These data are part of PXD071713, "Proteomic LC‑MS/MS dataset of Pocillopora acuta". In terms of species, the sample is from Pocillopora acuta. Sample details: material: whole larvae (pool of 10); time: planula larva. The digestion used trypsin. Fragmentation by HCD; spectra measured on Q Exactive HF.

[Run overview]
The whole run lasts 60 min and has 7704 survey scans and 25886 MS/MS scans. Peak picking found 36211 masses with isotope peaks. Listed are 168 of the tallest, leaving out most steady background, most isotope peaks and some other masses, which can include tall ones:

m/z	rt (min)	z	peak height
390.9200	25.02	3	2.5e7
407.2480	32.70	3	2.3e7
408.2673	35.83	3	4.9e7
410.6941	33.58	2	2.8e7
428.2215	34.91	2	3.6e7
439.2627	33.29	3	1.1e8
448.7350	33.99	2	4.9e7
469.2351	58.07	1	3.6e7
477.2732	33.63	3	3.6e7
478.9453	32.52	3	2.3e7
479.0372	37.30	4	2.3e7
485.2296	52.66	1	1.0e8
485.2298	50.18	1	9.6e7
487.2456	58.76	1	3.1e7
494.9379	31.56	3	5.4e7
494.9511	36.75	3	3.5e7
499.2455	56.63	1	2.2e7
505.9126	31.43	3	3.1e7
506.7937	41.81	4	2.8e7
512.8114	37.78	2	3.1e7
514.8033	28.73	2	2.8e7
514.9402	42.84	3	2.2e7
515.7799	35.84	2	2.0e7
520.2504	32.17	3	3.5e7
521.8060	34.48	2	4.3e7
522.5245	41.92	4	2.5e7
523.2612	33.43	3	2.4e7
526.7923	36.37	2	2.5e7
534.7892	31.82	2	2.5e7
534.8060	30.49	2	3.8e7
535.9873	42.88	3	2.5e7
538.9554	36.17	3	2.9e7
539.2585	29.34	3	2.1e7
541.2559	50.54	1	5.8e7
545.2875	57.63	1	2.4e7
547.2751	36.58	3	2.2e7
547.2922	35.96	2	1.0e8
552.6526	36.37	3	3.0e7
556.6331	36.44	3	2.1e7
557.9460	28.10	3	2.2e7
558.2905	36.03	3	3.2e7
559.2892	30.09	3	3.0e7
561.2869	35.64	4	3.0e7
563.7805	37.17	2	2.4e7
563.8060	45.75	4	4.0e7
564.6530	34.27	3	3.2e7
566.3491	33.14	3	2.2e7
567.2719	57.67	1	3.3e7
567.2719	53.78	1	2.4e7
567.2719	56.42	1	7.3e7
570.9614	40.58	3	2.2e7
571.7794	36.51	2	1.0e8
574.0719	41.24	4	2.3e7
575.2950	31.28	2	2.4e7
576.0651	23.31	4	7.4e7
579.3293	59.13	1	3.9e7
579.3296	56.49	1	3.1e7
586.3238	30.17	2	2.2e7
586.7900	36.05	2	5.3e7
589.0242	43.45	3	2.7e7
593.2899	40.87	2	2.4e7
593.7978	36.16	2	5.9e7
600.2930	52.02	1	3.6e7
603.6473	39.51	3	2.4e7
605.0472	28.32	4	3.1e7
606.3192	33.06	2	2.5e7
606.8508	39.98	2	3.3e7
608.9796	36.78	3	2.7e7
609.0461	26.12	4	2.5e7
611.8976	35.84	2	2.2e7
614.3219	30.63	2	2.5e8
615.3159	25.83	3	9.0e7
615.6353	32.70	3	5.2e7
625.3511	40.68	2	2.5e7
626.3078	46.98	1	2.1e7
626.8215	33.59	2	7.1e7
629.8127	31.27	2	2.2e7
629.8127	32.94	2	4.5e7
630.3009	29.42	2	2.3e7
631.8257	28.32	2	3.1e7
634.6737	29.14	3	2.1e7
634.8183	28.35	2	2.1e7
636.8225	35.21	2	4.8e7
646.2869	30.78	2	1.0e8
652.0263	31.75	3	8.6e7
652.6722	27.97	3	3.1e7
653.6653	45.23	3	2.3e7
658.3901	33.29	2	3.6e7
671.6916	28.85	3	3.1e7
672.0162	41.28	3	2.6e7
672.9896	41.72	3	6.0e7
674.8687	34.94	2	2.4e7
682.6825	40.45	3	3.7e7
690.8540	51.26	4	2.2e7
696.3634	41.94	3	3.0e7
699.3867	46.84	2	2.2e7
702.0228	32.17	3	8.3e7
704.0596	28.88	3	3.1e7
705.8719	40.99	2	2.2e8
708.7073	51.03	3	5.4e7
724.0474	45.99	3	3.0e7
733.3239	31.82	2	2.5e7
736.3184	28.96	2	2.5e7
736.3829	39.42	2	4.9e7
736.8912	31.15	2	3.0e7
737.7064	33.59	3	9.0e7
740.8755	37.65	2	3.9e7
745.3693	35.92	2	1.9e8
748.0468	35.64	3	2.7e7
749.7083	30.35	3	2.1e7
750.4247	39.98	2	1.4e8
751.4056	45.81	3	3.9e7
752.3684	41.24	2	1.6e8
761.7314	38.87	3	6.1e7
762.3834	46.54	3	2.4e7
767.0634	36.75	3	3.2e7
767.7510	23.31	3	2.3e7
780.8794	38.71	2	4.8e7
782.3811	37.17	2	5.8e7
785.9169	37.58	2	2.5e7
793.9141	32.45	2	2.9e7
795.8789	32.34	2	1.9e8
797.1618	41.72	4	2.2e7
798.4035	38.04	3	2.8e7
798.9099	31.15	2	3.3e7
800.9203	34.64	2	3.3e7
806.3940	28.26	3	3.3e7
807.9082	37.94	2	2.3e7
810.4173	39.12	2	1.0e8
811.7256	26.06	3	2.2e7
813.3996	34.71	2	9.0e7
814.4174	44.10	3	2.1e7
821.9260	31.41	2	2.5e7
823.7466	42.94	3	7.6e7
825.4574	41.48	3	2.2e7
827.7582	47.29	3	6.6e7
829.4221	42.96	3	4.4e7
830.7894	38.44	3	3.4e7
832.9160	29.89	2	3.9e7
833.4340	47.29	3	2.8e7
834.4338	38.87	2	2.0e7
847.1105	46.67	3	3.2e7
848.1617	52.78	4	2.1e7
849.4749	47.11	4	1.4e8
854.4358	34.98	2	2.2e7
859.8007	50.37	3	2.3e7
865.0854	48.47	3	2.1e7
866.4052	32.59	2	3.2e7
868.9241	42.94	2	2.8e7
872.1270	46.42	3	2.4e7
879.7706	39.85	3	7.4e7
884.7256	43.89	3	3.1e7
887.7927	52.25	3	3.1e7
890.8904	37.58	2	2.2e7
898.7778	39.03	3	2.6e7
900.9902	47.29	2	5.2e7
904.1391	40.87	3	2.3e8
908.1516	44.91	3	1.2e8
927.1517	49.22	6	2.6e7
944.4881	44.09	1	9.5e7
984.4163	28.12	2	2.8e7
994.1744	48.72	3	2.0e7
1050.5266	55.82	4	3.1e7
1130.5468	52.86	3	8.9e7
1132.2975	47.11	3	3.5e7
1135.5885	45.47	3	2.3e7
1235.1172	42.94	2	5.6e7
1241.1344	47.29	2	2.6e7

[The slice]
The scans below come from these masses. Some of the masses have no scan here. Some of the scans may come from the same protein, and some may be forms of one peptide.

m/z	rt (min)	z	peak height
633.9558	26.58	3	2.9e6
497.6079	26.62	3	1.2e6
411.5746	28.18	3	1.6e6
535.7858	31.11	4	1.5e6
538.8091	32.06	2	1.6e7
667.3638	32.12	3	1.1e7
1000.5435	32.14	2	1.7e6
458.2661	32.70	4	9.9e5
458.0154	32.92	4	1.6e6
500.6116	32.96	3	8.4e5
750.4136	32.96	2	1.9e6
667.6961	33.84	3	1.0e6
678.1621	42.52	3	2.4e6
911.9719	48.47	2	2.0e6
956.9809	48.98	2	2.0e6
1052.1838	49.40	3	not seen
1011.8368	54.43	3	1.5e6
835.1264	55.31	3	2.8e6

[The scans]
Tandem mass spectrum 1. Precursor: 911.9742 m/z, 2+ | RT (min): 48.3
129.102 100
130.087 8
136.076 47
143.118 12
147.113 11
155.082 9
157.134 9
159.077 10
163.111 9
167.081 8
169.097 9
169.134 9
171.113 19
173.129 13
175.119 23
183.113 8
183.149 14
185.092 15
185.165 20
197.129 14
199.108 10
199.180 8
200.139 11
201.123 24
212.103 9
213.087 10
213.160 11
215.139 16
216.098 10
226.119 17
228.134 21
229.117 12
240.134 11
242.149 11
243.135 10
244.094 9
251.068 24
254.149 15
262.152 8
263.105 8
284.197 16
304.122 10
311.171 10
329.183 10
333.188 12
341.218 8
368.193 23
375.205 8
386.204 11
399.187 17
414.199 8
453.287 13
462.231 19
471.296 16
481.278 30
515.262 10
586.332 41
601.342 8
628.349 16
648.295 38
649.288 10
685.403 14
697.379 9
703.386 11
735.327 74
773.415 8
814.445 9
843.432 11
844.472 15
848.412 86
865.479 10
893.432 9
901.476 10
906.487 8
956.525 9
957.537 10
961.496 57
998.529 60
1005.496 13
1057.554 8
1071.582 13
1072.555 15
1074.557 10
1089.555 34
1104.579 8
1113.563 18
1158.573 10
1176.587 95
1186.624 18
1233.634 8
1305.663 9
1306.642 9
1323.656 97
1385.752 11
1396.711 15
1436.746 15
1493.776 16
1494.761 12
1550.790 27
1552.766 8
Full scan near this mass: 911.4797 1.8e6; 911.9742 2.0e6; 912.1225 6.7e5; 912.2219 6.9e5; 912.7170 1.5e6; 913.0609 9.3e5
Assignment: GTIGGLFSQILSGEEASR selected as M+1
How sure: very strong
Source protein: Apoptosis inhibitor 5 (pdam_00005114, A0A3M6TNA9, Pocillopora damicornis)
Peaks accounted for: 143.118 = internal IG-28; 159.077 = b(2); 171.113 = internal IG; 173.129 = internal LS-28; 175.119 = y(1); 183.113 = internal LS-18; 197.129 = internal TI-18; 201.123 = internal LS; 215.139 = internal TI; 216.098 = internal SQ; 228.134 = internal IGG; 242.149 = internal QI; 254.149 = b(3)-18; 262.152 = y(2); 311.171 = b(4)-18; 329.183 = b(4); 333.188 = y(3); 341.218 = internal IGGL; 368.193 = b(5)-18; 375.205 = internal GGLF; 386.204 = b(5); 462.231 = y(4); 481.278 = b(6)-18; 628.349 = b(7)-18; 648.295 = y(6); 735.327 = y(7); 843.432 = b(9)-18; 848.412 = y(8); 956.525 = b(10)-18; 957.537 = b(10)-18 isotope; 961.496 = y(9); 1089.555 = y(10); 1158.573 = y(11)-18; 1176.587 = y(11); 1323.656 = y(12); 1436.746 = y(13); 1550.790 = y(15)

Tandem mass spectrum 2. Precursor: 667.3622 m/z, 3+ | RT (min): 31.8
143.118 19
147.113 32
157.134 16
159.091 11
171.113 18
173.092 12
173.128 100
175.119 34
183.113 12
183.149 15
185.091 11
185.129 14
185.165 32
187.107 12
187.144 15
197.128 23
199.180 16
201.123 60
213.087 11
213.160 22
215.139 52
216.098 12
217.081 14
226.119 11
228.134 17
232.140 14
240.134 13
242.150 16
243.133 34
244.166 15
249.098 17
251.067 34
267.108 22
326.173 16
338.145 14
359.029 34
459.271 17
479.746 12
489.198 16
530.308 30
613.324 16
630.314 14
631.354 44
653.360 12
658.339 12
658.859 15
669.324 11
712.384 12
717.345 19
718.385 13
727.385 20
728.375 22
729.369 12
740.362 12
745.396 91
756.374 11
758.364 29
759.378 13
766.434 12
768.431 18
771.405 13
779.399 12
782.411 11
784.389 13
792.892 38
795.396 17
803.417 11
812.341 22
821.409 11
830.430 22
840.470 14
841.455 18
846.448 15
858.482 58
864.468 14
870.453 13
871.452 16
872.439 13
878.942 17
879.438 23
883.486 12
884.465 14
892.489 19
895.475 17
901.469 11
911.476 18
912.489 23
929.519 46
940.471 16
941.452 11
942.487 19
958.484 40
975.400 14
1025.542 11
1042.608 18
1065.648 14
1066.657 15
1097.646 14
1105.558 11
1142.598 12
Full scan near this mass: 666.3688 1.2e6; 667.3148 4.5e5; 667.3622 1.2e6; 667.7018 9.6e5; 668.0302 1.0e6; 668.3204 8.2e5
Assignment: TVDGKTDLQLALNTAQVGR
How sure: very strong
Source protein: Protein DD3-3 (pdam_00003549, A0A3M6V6G1, Pocillopora damicornis)
Peaks accounted for: 173.128 = a(2); 175.119 = y(1); 183.113 = b(2)-18; 201.123 = b(2); 232.140 = y(2); 459.271 = y(4); 479.746 = b(9)(2+); 530.308 = y(5); 631.354 = y(6); 717.345 = b(7); 727.385 = y(7)-18; 728.375 = y(7)-17; 745.396 = y(7); 771.405 = b(15)(2+); 830.430 = b(8); 840.470 = y(8)-18; 841.455 = y(8)-17; 858.482 = y(8); 912.489 = y(9)-17; 929.519 = y(9); 940.471 = b(9)-18; 941.452 = b(9)-17; 958.484 = b(9); 1042.608 = y(10); 1142.598 = b(11)

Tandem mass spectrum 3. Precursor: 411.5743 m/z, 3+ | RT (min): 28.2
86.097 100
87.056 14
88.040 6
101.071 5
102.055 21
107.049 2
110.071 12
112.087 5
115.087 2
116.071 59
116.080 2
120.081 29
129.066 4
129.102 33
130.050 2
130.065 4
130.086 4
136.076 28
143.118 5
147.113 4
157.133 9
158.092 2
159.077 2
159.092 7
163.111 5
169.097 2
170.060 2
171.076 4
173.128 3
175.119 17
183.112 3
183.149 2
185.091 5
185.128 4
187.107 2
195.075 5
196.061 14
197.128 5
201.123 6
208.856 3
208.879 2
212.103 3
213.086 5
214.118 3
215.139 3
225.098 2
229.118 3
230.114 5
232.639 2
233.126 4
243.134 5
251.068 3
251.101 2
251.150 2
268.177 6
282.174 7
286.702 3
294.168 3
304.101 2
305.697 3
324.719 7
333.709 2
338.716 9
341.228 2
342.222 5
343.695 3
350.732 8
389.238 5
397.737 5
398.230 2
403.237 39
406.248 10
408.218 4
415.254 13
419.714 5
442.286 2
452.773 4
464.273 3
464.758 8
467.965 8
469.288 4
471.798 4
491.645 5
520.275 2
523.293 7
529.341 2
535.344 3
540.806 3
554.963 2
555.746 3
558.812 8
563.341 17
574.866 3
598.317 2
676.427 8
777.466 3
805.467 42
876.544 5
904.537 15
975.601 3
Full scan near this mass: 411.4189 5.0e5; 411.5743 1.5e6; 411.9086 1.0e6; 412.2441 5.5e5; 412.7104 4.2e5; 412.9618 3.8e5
Assignment: RHIGVIEVVNP
How sure: very strong
Source protein: Protein DD3-3 (pdam_00003549, A0A3M6V6G1, Pocillopora damicornis)
Peaks accounted for: 86.097 = Imm-L/I; 87.056 = Imm-N; 102.055 = Imm-E; 110.071 = Imm-H; 112.087 = Imm-R-17; 116.071 = y(1); 201.123 = internal EV-28; 212.103 = y(2)-18; 213.086 = y(2)-17; 214.118 = internal VN; 215.139 = internal IE-28; 229.118 = internal EV; 230.114 = y(2); 232.639 = b(4)(2+); 243.134 = internal IE; 251.150 = internal HI; 282.174 = b(5)(2+); 294.168 = b(2); 338.716 = b(6)(2+); 389.238 = b(3)-18; 403.237 = b(7)(2+); 452.773 = b(8)(2+); 464.273 = b(4); 535.344 = a(5); 563.341 = b(5); 676.427 = b(6); 805.467 = b(7); 876.544 = a(8); 904.537 = b(8)

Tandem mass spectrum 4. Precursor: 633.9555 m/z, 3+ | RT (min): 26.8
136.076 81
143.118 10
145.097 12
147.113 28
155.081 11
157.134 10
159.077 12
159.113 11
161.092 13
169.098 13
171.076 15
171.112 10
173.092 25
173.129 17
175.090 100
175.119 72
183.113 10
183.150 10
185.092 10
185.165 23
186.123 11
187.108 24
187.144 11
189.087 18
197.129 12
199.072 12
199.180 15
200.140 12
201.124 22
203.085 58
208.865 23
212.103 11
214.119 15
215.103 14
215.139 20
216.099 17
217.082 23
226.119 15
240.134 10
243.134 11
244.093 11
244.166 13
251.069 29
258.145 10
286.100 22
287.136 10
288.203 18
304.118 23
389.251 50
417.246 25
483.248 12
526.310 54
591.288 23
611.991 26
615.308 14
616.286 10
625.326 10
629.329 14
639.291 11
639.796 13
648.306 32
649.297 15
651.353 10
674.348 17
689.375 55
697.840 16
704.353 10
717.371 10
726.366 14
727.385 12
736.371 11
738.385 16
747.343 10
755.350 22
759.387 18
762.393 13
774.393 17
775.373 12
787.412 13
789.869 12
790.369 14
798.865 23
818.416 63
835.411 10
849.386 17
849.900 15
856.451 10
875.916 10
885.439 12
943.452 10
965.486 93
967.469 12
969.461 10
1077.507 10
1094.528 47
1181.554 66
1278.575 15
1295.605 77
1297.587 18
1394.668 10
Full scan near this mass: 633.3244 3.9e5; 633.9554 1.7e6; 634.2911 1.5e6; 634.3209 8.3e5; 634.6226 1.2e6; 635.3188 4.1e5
Assignment: MATSDVNSEFEYHTIR
How sure: very strong
Source protein: Protein DD3-3 (pdam_00003549, A0A3M6V6G1, Pocillopora damicornis)
Peaks accounted for: 136.076 = Imm-Y; 145.097 = internal AT-28; 155.081 = internal AT-18; 161.092 = internal TS-28; 171.076 = internal TS-18; 173.092 = internal AT; 175.090 = a(2); 175.119 = y(1); 186.123 = y(3)-18(2+); 187.108 = internal DV-28; 187.144 = internal TI-28; 189.087 = internal TS; 197.129 = internal TI-18; 199.072 = internal SE-18; 203.085 = b(2); 214.119 = internal VN; 215.103 = internal DV; 215.139 = internal TI; 217.082 = internal SE; 288.203 = y(2); 389.251 = y(3); 483.248 = y(7)(2+); 526.310 = y(4); 591.288 = y(9)(2+); 639.291 = y(10)-18(2+); 639.796 = y(10)-17(2+); 648.306 = y(10)(2+); 689.375 = y(5); 697.840 = y(11)(2+); 755.350 = y(12)(2+); 789.869 = y(13)-18(2+); 790.369 = y(13)-18(2+) isotope; 798.865 = y(13)(2+); 818.416 = y(6); 849.386 = y(14)(2+); 875.916 = y(15)-18(2+); 965.486 = y(7); 1077.507 = y(8)-17; 1094.528 = y(8); 1181.554 = y(9); 1278.575 = y(10)-17; 1295.605 = y(10); 1394.668 = y(11)

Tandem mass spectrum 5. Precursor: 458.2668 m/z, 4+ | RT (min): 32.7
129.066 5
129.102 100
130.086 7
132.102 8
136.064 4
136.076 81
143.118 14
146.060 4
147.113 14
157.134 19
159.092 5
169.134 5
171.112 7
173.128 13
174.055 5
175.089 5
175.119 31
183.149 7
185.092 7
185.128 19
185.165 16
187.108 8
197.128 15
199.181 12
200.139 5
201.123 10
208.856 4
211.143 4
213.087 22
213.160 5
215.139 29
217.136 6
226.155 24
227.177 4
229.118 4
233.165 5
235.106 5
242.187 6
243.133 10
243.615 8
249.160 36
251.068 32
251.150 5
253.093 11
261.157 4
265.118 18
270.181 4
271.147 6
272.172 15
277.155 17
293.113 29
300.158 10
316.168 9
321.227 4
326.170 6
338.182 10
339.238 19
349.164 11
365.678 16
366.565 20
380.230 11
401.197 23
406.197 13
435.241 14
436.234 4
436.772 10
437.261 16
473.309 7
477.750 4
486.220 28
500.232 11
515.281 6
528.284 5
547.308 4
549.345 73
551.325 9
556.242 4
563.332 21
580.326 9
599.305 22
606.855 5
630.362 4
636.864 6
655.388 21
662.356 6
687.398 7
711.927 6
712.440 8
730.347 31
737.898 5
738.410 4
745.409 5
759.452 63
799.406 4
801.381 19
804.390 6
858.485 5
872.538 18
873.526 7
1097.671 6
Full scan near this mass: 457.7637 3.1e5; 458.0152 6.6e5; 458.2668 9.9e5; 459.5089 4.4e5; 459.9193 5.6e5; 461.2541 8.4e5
Assignment: LYELPDPKLPVKYPR selected as M+2
How sure: very strong
Source protein: Amidase domain-containing protein (pdam_00023472, A0A3M6UXV3, Pocillopora damicornis)
Peaks accounted for: 136.076 = Imm-Y; 175.119 = y(1); 249.160 = a(2); 272.172 = y(2); 277.155 = b(2); 326.170 = internal LPD; 339.238 = internal PKL; 366.565 = y(9)(3+); 380.230 = y(6)(2+); 406.197 = b(3); 435.241 = y(3); 436.772 = y(7)(2+); 437.261 = y(11)(3+); 549.345 = y(9)(2+); 563.332 = y(4); 606.855 = y(10)(2+); 655.388 = y(11)(2+); 711.927 = y(12)(2+); 759.452 = y(6); 872.538 = y(7); 1097.671 = y(9)

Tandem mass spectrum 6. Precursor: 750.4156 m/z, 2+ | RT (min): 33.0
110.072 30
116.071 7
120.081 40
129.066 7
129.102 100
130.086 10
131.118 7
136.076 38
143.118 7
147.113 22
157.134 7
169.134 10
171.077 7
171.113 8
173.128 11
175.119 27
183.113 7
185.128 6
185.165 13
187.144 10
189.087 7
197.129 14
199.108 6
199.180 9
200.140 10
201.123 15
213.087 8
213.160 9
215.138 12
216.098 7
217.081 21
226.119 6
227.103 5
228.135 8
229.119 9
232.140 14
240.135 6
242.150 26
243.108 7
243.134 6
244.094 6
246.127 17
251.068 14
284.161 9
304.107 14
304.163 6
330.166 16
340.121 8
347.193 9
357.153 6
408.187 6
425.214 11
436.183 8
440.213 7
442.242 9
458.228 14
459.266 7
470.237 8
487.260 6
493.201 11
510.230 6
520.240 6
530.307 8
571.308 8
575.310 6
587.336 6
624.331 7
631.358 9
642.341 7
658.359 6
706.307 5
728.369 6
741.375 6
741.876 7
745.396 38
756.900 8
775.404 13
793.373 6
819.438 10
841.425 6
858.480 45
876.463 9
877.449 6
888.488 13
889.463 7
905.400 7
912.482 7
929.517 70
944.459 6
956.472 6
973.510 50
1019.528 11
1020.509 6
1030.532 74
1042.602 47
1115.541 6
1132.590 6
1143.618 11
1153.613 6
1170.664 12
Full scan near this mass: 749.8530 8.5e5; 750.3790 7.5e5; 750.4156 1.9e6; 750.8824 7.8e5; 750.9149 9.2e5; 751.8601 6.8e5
Relative to scan 2, this peptide measures about 500.25 Da lighter. Shared peaks include that scan's y(2), y(4), y(5), y(6), y(7), y(8), y(9) and y(10). Shifted by that mass: that scan's b(9) to 458.228 (b(4) here), b(11) to 642.341 (b(6) here).
Assignment: TDLQLALNTAQVGR
How sure: very strong
Source protein: Protein DD3-3 (pdam_00003549, A0A3M6V6G1, Pocillopora damicornis)
Peaks accounted for: 175.119 = y(1); 189.087 = a(2); 217.081 = b(2); 232.140 = y(2); 330.166 = b(3); 440.213 = b(4)-18; 442.242 = y(4)-17; 458.228 = b(4); 459.266 = y(4); 530.307 = y(5); 571.308 = b(5); 624.331 = b(6)-18; 631.358 = y(6); 642.341 = b(6); 728.369 = y(7)-17; 745.396 = y(7); 858.480 = y(8); 912.482 = y(9)-17; 929.517 = y(9); 1042.602 = y(10); 1170.664 = y(11)

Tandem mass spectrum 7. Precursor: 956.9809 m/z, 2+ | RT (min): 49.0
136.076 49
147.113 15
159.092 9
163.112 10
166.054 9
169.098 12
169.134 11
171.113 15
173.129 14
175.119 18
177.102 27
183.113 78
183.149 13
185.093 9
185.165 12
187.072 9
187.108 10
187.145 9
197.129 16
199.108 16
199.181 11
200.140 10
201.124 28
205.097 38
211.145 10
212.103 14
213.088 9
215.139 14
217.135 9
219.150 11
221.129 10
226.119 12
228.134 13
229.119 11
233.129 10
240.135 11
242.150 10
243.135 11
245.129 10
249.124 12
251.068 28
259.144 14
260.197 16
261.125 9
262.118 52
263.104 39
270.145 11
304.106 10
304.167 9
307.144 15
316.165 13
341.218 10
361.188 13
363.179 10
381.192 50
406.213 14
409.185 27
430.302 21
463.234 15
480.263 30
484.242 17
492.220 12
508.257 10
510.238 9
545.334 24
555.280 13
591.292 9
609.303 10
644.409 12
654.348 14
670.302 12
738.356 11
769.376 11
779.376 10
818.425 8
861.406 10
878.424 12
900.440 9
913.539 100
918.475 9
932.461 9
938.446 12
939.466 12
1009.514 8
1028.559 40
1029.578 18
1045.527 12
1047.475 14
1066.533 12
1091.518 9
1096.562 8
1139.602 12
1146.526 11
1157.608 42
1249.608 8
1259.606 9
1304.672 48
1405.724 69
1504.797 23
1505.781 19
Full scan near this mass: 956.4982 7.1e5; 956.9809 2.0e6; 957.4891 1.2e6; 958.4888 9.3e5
Assignment: GFGFVTFEDPTAVDAVLK
How sure: strong
Source protein: RRM domain-containing protein (pdam_00006868, A0A3M6TNZ9, Pocillopora damicornis)
Peaks accounted for: 147.113 = y(1); 177.102 = a(2); 205.097 = b(2); 260.197 = y(2); 262.118 = b(3); 270.145 = internal PTA; 304.167 = internal GFV; 381.192 = a(4); 409.185 = b(4); 430.302 = y(4); 480.263 = a(5); 484.242 = internal PTAVD; 508.257 = b(5); 545.334 = y(5); 555.280 = internal PTAVDA; 591.292 = b(6)-18; 609.303 = b(6); 738.356 = b(7)-18; 913.539 = y(9); 1028.559 = y(10); 1139.602 = y(11)-18; 1157.608 = y(11); 1304.672 = y(12); 1405.724 = y(13); 1504.797 = y(14)

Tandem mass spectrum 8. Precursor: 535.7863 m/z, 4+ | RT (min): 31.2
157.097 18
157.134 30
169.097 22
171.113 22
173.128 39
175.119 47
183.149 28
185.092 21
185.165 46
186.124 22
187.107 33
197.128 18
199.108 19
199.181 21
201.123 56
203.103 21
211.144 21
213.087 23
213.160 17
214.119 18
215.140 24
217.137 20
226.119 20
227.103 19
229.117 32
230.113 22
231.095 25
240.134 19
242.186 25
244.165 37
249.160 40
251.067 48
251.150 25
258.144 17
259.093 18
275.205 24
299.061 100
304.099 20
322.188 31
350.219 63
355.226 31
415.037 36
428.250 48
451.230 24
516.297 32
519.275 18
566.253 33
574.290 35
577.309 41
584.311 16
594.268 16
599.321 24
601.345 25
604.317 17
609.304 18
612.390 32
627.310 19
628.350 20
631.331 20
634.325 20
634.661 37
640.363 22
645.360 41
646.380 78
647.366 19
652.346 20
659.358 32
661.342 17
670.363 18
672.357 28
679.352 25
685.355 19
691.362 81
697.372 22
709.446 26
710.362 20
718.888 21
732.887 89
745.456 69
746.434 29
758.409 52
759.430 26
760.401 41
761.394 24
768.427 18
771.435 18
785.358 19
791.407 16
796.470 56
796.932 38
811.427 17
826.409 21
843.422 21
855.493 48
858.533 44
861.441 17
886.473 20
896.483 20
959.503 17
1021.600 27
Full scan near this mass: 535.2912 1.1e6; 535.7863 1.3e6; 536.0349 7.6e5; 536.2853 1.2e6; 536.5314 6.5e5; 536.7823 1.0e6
Assignment: VLHPSPETEEYLVEEIKK
How sure: very strong
Source protein: Apoptosis inhibitor 5 (pdam_00005114, A0A3M6TNA9, Pocillopora damicornis)
Peaks accounted for: 185.165 = a(2); 213.160 = b(2); 275.205 = y(2); 350.219 = b(3); 516.297 = b(5)-18; 631.331 = y(10)-18(2+); 646.380 = y(5); 745.456 = y(6); 760.401 = b(7); 858.533 = y(7); 861.441 = b(8); 1021.600 = y(8)

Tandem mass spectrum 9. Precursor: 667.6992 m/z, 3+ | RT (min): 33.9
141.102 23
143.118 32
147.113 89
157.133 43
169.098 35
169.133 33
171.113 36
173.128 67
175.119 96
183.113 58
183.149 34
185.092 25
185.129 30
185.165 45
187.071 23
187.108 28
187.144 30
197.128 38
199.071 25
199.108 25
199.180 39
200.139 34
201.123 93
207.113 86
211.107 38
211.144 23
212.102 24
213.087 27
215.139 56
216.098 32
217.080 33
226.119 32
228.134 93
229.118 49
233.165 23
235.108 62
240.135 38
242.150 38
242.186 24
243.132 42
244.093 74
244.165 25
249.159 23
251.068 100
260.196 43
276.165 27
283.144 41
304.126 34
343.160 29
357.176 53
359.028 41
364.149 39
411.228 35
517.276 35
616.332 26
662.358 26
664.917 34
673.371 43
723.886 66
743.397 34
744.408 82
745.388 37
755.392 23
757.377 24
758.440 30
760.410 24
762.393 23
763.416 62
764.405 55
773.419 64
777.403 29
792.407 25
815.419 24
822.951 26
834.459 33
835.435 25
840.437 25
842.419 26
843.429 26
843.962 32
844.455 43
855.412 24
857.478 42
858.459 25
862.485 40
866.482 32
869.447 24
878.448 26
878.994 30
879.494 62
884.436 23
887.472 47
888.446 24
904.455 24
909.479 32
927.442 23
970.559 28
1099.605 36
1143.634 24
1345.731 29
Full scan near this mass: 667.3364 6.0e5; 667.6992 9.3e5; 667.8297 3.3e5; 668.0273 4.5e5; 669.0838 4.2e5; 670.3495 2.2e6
Assignment: LNEVVTSDGEDVKLEILK
How sure: very strong
Source protein: Apoptosis inhibitor 5 (pdam_00005114, A0A3M6TNA9, Pocillopora damicornis)
Peaks accounted for: 147.113 = y(1); 187.144 = y(3)(2+); 200.139 = a(2); 211.107 = b(2)-17; 228.134 = b(2); 242.186 = y(2)-18; 260.196 = y(2); 357.176 = b(3); 673.371 = y(12)(2+); 723.886 = y(13)(2+); 743.397 = b(7); 764.405 = y(14)-18(2+); 773.419 = y(14)(2+); 822.951 = y(15)(2+); 887.472 = y(16)(2+); 1345.731 = y(12)

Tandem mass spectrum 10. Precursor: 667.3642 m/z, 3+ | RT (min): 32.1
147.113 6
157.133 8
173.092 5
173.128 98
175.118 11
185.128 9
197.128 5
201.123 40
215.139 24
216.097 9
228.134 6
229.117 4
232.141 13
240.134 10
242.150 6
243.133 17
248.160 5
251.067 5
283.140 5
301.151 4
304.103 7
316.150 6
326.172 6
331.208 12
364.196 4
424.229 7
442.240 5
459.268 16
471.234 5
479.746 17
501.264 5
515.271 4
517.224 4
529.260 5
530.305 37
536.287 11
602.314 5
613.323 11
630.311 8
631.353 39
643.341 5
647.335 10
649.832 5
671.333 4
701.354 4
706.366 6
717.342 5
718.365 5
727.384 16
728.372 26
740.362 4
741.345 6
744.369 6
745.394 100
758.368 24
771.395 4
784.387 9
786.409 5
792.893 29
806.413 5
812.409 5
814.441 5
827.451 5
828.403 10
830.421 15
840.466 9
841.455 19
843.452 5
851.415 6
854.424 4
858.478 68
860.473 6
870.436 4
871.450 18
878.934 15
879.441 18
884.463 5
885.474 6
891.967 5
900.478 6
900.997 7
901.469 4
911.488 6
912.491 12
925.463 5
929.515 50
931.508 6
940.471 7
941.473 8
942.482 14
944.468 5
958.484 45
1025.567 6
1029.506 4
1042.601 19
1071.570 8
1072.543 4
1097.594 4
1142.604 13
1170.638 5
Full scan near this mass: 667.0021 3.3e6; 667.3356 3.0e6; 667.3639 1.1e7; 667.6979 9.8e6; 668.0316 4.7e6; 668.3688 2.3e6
Same precursor as scan 2 and at about the same time. The peaks in common include that scan's y(2), y(4), y(5), y(6), y(7), y(8), y(9) and y(10).
Assignment: TVDGKTDLQLALNTAQVGR
How sure: very strong
Source protein: Protein DD3-3 (pdam_00003549, A0A3M6V6G1, Pocillopora damicornis)
Peaks accounted for: 157.133 = internal LA-28; 173.092 = internal TA; 173.128 = a(2); 175.118 = y(1); 185.128 = internal LA; 201.123 = b(2); 216.097 = internal NT; 228.134 = internal LN; 229.117 = internal DL; 232.141 = y(2); 242.150 = internal LQ; 301.151 = internal DGK; 316.150 = b(3); 331.208 = y(3); 364.196 = y(7)-18(2+); 442.240 = y(4)-17; 459.268 = y(4); 471.234 = b(9)-17(2+); 479.746 = b(9)(2+); 501.264 = b(5); 530.305 = y(5); 536.287 = b(10)(2+); 602.314 = b(6); 631.353 = y(6); 717.342 = b(7); 727.384 = y(7)-18; 728.372 = y(7)-17; 745.394 = y(7); 812.409 = b(8)-18; 830.421 = b(8); 840.466 = y(8)-18; 841.455 = y(8)-17; 858.478 = y(8); 891.967 = y(17)-17(2+); 900.478 = y(17)(2+); 912.491 = y(9)-17; 929.515 = y(9); 940.471 = b(9)-18; 941.473 = b(9)-18 isotope; 958.484 = b(9); 1025.567 = y(10)-17; 1042.601 = y(10); 1071.570 = b(10); 1142.604 = b(11)

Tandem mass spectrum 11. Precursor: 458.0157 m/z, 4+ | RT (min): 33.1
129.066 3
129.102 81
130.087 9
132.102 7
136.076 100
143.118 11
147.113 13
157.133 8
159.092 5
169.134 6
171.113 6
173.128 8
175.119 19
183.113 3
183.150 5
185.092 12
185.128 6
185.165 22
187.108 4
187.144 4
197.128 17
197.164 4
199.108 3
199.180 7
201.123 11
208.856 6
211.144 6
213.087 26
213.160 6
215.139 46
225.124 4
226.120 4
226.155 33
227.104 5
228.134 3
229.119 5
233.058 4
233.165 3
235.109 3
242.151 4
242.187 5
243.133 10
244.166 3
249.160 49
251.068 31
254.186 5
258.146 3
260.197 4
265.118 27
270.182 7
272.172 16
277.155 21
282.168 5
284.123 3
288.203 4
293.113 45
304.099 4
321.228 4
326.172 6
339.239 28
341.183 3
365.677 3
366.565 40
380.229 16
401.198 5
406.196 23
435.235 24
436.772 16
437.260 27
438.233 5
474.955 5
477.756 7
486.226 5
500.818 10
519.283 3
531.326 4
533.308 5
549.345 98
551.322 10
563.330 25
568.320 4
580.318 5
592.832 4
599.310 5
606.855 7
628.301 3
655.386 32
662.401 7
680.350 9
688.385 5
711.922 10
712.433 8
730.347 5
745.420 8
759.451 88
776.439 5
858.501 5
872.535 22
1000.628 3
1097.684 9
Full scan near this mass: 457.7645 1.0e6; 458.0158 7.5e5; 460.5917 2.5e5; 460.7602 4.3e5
Assignment: LYELPDPKLPVKYPR selected as M+1
How sure: very strong
Source protein: Amidase domain-containing protein (pdam_00023472, A0A3M6UXV3, Pocillopora damicornis)
Peaks accounted for: 136.076 = Imm-Y; 169.134 = internal PV-28; 175.119 = y(1); 183.150 = internal LP-28; 185.092 = internal PD-28; 197.128 = internal PV; 211.144 = internal LP; 213.087 = internal PD; 215.139 = internal EL-28; 225.124 = internal EL-18; 226.155 = internal PK; 242.187 = internal KL; 243.133 = internal EL; 249.160 = a(2); 265.118 = internal YE-28; 272.172 = y(2); 277.155 = b(2); 282.168 = y(4)(2+); 293.113 = internal YE; 326.172 = internal LPD; 339.239 = internal PKL; 341.183 = internal DPK; 366.565 = y(9)(3+); 380.229 = y(6)(2+); 406.196 = b(3); 435.235 = y(3); 436.772 = y(7)(2+); 437.260 = y(11)(3+); 438.233 = internal PDPK; 474.955 = y(12)(3+); 500.818 = y(8)(2+); 519.283 = b(4); 549.345 = y(9)(2+); 551.322 = internal PDPKL; 563.330 = y(4); 606.855 = y(10)(2+); 655.386 = y(11)(2+); 662.401 = y(5); 711.922 = y(12)(2+); 759.451 = y(6); 872.535 = y(7); 1000.628 = y(8); 1097.684 = y(9)

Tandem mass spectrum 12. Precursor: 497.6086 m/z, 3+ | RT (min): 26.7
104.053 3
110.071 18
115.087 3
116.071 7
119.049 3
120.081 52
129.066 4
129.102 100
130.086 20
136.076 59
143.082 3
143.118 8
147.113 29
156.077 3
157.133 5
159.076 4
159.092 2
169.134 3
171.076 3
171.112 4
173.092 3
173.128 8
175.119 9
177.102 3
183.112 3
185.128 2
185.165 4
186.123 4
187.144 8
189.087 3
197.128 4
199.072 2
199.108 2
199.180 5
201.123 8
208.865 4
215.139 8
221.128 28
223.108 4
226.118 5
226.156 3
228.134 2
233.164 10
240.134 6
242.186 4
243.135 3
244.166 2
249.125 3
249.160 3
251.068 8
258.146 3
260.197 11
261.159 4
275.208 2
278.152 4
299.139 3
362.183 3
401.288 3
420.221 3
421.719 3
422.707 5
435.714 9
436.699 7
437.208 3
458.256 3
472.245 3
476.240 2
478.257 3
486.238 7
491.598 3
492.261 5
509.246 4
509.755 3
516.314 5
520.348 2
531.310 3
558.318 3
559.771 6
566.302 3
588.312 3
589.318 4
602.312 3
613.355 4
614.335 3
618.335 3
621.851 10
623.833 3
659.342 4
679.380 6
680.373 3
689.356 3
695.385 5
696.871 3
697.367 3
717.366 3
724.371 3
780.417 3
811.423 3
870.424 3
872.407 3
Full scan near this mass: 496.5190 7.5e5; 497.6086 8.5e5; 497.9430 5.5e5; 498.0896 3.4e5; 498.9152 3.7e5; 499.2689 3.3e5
Assignment: TFQDRSHVFILK
How sure: very strong
Source protein: Protein DD3-3 (pdam_00003549, A0A3M6V6G1, Pocillopora damicornis)
Peaks accounted for: 110.071 = Imm-H; 120.081 = Imm-F; 129.102 = y(1)-18; 130.086 = y(1)-17; 147.113 = y(1); 187.144 = y(3)(2+); 221.128 = a(2); 242.186 = y(2)-18; 249.125 = b(2); 260.197 = y(2); 436.699 = b(7)(2+); 486.238 = b(8)(2+); 520.348 = y(4); 559.771 = b(9)(2+); 621.851 = y(10)(2+); 695.385 = y(11)(2+); 872.407 = b(7)

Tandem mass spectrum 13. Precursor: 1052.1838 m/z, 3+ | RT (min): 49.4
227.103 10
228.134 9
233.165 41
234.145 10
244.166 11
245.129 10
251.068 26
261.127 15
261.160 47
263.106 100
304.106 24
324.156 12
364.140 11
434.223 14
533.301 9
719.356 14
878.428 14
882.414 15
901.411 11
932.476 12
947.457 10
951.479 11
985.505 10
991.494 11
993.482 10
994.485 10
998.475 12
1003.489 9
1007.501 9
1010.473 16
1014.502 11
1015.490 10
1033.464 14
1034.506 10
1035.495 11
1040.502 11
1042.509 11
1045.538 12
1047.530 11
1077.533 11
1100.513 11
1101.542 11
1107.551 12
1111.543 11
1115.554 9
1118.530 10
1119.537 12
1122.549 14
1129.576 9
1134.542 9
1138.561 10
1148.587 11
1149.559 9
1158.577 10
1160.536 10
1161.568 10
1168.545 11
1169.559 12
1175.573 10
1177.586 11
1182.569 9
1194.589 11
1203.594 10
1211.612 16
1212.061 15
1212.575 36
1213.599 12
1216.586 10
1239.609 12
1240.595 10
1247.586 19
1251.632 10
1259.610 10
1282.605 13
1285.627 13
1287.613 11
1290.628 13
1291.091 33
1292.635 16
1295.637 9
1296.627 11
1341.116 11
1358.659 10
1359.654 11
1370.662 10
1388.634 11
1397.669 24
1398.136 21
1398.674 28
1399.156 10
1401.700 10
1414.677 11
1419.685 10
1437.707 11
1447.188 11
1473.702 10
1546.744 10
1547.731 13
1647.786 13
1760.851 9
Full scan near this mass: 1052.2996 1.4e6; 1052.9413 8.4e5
Assignment: IFVGGVSASTTEEDLTNFFKQYGEVAESK selected as M+1
How sure: very strong
Source protein: RRM domain-containing protein (pdam_00006868, A0A3M6TNZ9, Pocillopora damicornis)
Peaks accounted for: 233.165 = a(2); 234.145 = y(2); 261.160 = b(2); 434.223 = y(4); 533.301 = y(5); 719.356 = y(7); 882.414 = y(8); 994.485 = y(17)-17(2+); 1010.473 = y(9); 1138.561 = y(10); 1149.559 = b(12); 1168.545 = y(20)(2+); 1212.061 = y(21)(2+); 1247.586 = y(22)(2+); 1282.605 = y(23)-17(2+); 1285.627 = y(11); 1291.091 = y(23)(2+); 1388.634 = y(26)-18(2+); 1397.669 = y(26)(2+); 1414.677 = y(12)-18; 1447.188 = y(27)(2+); 1546.744 = y(13); 1647.786 = y(14); 1760.851 = y(15)

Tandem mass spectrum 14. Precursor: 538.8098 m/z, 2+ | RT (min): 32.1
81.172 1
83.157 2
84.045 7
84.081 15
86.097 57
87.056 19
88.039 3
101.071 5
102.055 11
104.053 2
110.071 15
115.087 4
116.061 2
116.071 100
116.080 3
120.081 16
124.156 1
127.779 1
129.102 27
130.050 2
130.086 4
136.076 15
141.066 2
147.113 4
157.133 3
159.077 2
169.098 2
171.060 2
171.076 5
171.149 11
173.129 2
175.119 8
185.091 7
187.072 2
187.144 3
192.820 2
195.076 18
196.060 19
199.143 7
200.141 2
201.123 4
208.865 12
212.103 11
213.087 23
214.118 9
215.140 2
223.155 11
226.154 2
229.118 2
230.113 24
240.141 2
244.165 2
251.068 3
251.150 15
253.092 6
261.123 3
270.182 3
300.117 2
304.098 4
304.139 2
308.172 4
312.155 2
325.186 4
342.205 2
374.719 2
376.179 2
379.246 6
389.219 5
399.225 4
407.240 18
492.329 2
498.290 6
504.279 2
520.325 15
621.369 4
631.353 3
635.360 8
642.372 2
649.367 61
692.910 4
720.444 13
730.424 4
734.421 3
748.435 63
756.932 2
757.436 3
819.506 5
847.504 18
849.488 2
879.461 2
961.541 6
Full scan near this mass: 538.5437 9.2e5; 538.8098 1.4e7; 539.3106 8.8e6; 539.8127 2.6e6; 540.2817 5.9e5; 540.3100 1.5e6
Relative to scan 3, the neutral mass is about 156.10 Da lighter. Shared peaks include scan 3's y(1) and y(2). Moved by the same mass, divided by the ion's charge: scan 3's b(4) to 308.172 (b(3) here), b(5) to 407.240 (b(4) here), b(6) to 520.325 (b(5) here), b(7) to 649.367 (b(6) here), b(7)(2+) to 325.186 (b(6)(2+) here).
Assignment: HIGVIEVVNP
How sure: very strong
Source protein: Protein DD3-3 (pdam_00003549, A0A3M6V6G1, Pocillopora damicornis)
Peaks accounted for: 84.045 = Imm-E-18; 86.097 = Imm-L/I; 87.056 = Imm-N; 102.055 = Imm-E; 110.071 = Imm-H; 116.071 = y(1); 171.149 = internal VV-28; 199.143 = internal VV; 201.123 = internal EV-28; 212.103 = y(2)-18; 213.087 = y(2)-17; 214.118 = internal VN; 223.155 = a(2); 229.118 = internal EV; 230.113 = y(2); 251.150 = b(2); 270.182 = internal IGV; 308.172 = b(3); 312.155 = y(3)-17; 325.186 = b(6)(2+); 342.205 = internal VIE; 374.719 = b(7)(2+); 379.246 = a(4); 399.225 = internal GVIE; 407.240 = b(4); 492.329 = a(5); 520.325 = b(5); 621.369 = a(6); 631.353 = b(6)-18; 649.367 = b(6); 720.444 = a(7); 730.424 = b(7)-18; 748.435 = b(7); 819.506 = a(8); 847.504 = b(8); 961.541 = b(9)

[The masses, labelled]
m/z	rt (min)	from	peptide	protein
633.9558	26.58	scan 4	MATSDVNSEFEYHTIR	Protein DD3-3 (A0A3M6V6G1)
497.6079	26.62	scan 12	TFQDRSHVFILK	Protein DD3-3 (A0A3M6V6G1)
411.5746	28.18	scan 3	RHIGVIEVVNP	Protein DD3-3 (A0A3M6V6G1)
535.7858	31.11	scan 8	VLHPSPETEEYLVEEIKK	Apoptosis inhibitor 5 (A0A3M6TNA9)
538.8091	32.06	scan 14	HIGVIEVVNP	Protein DD3-3 (A0A3M6V6G1)
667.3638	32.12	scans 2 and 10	TVDGKTDLQLALNTAQVGR	Protein DD3-3 (A0A3M6V6G1)
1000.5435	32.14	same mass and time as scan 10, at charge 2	TVDGKTDLQLALNTAQVGR	Protein DD3-3 (A0A3M6V6G1)
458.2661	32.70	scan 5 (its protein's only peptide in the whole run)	LYELPDPKLPVKYPR selected as M+2	Amidase domain-containing protein (A0A3M6UXV3) (rests on one peptide)
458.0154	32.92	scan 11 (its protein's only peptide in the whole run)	LYELPDPKLPVKYPR selected as M+1	Amidase domain-containing protein (A0A3M6UXV3) (rests on one peptide)
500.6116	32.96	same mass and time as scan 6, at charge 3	TDLQLALNTAQVGR	Protein DD3-3 (A0A3M6V6G1)
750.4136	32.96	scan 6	TDLQLALNTAQVGR	Protein DD3-3 (A0A3M6V6G1)
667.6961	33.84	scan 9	LNEVVTSDGEDVKLEILK	Apoptosis inhibitor 5 (A0A3M6TNA9)
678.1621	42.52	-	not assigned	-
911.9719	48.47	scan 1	GTIGGLFSQILSGEEASR selected as M+1	Apoptosis inhibitor 5 (A0A3M6TNA9)
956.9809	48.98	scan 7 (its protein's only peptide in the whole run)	GFGFVTFEDPTAVDAVLK	RRM domain-containing protein (A0A3M6TNZ9) (rests on one peptide)
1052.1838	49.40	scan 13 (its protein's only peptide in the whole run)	IFVGGVSASTTEEDLTNFFKQYGEVAESK selected as M+1	RRM domain-containing protein (A0A3M6TNZ9) (rests on one peptide)
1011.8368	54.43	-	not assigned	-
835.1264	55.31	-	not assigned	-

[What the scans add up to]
- Scans 1, 8 and 9: 3 peptides of Apoptosis inhibitor 5 (pdam_00005114, A0A3M6TNA9, Pocillopora damicornis). These scans cover residues 133-150, 168-185 and 272-289 of its 546 residues.
- Scans 2, 3, 4, 6, 10, 12 and 14: 6 peptides of Protein DD3-3 (pdam_00003549, A0A3M6V6G1, Pocillopora damicornis). These scans cover residues 1588-1603, 1878-1908 and 2073-2083 of its 2083 residues.
- Scans 7 and 13: 2 peptides of RRM domain-containing protein (pdam_00006868, A0A3M6TNZ9, Pocillopora damicornis). These scans cover residues 63-80 and 112-140 of its 435 residues.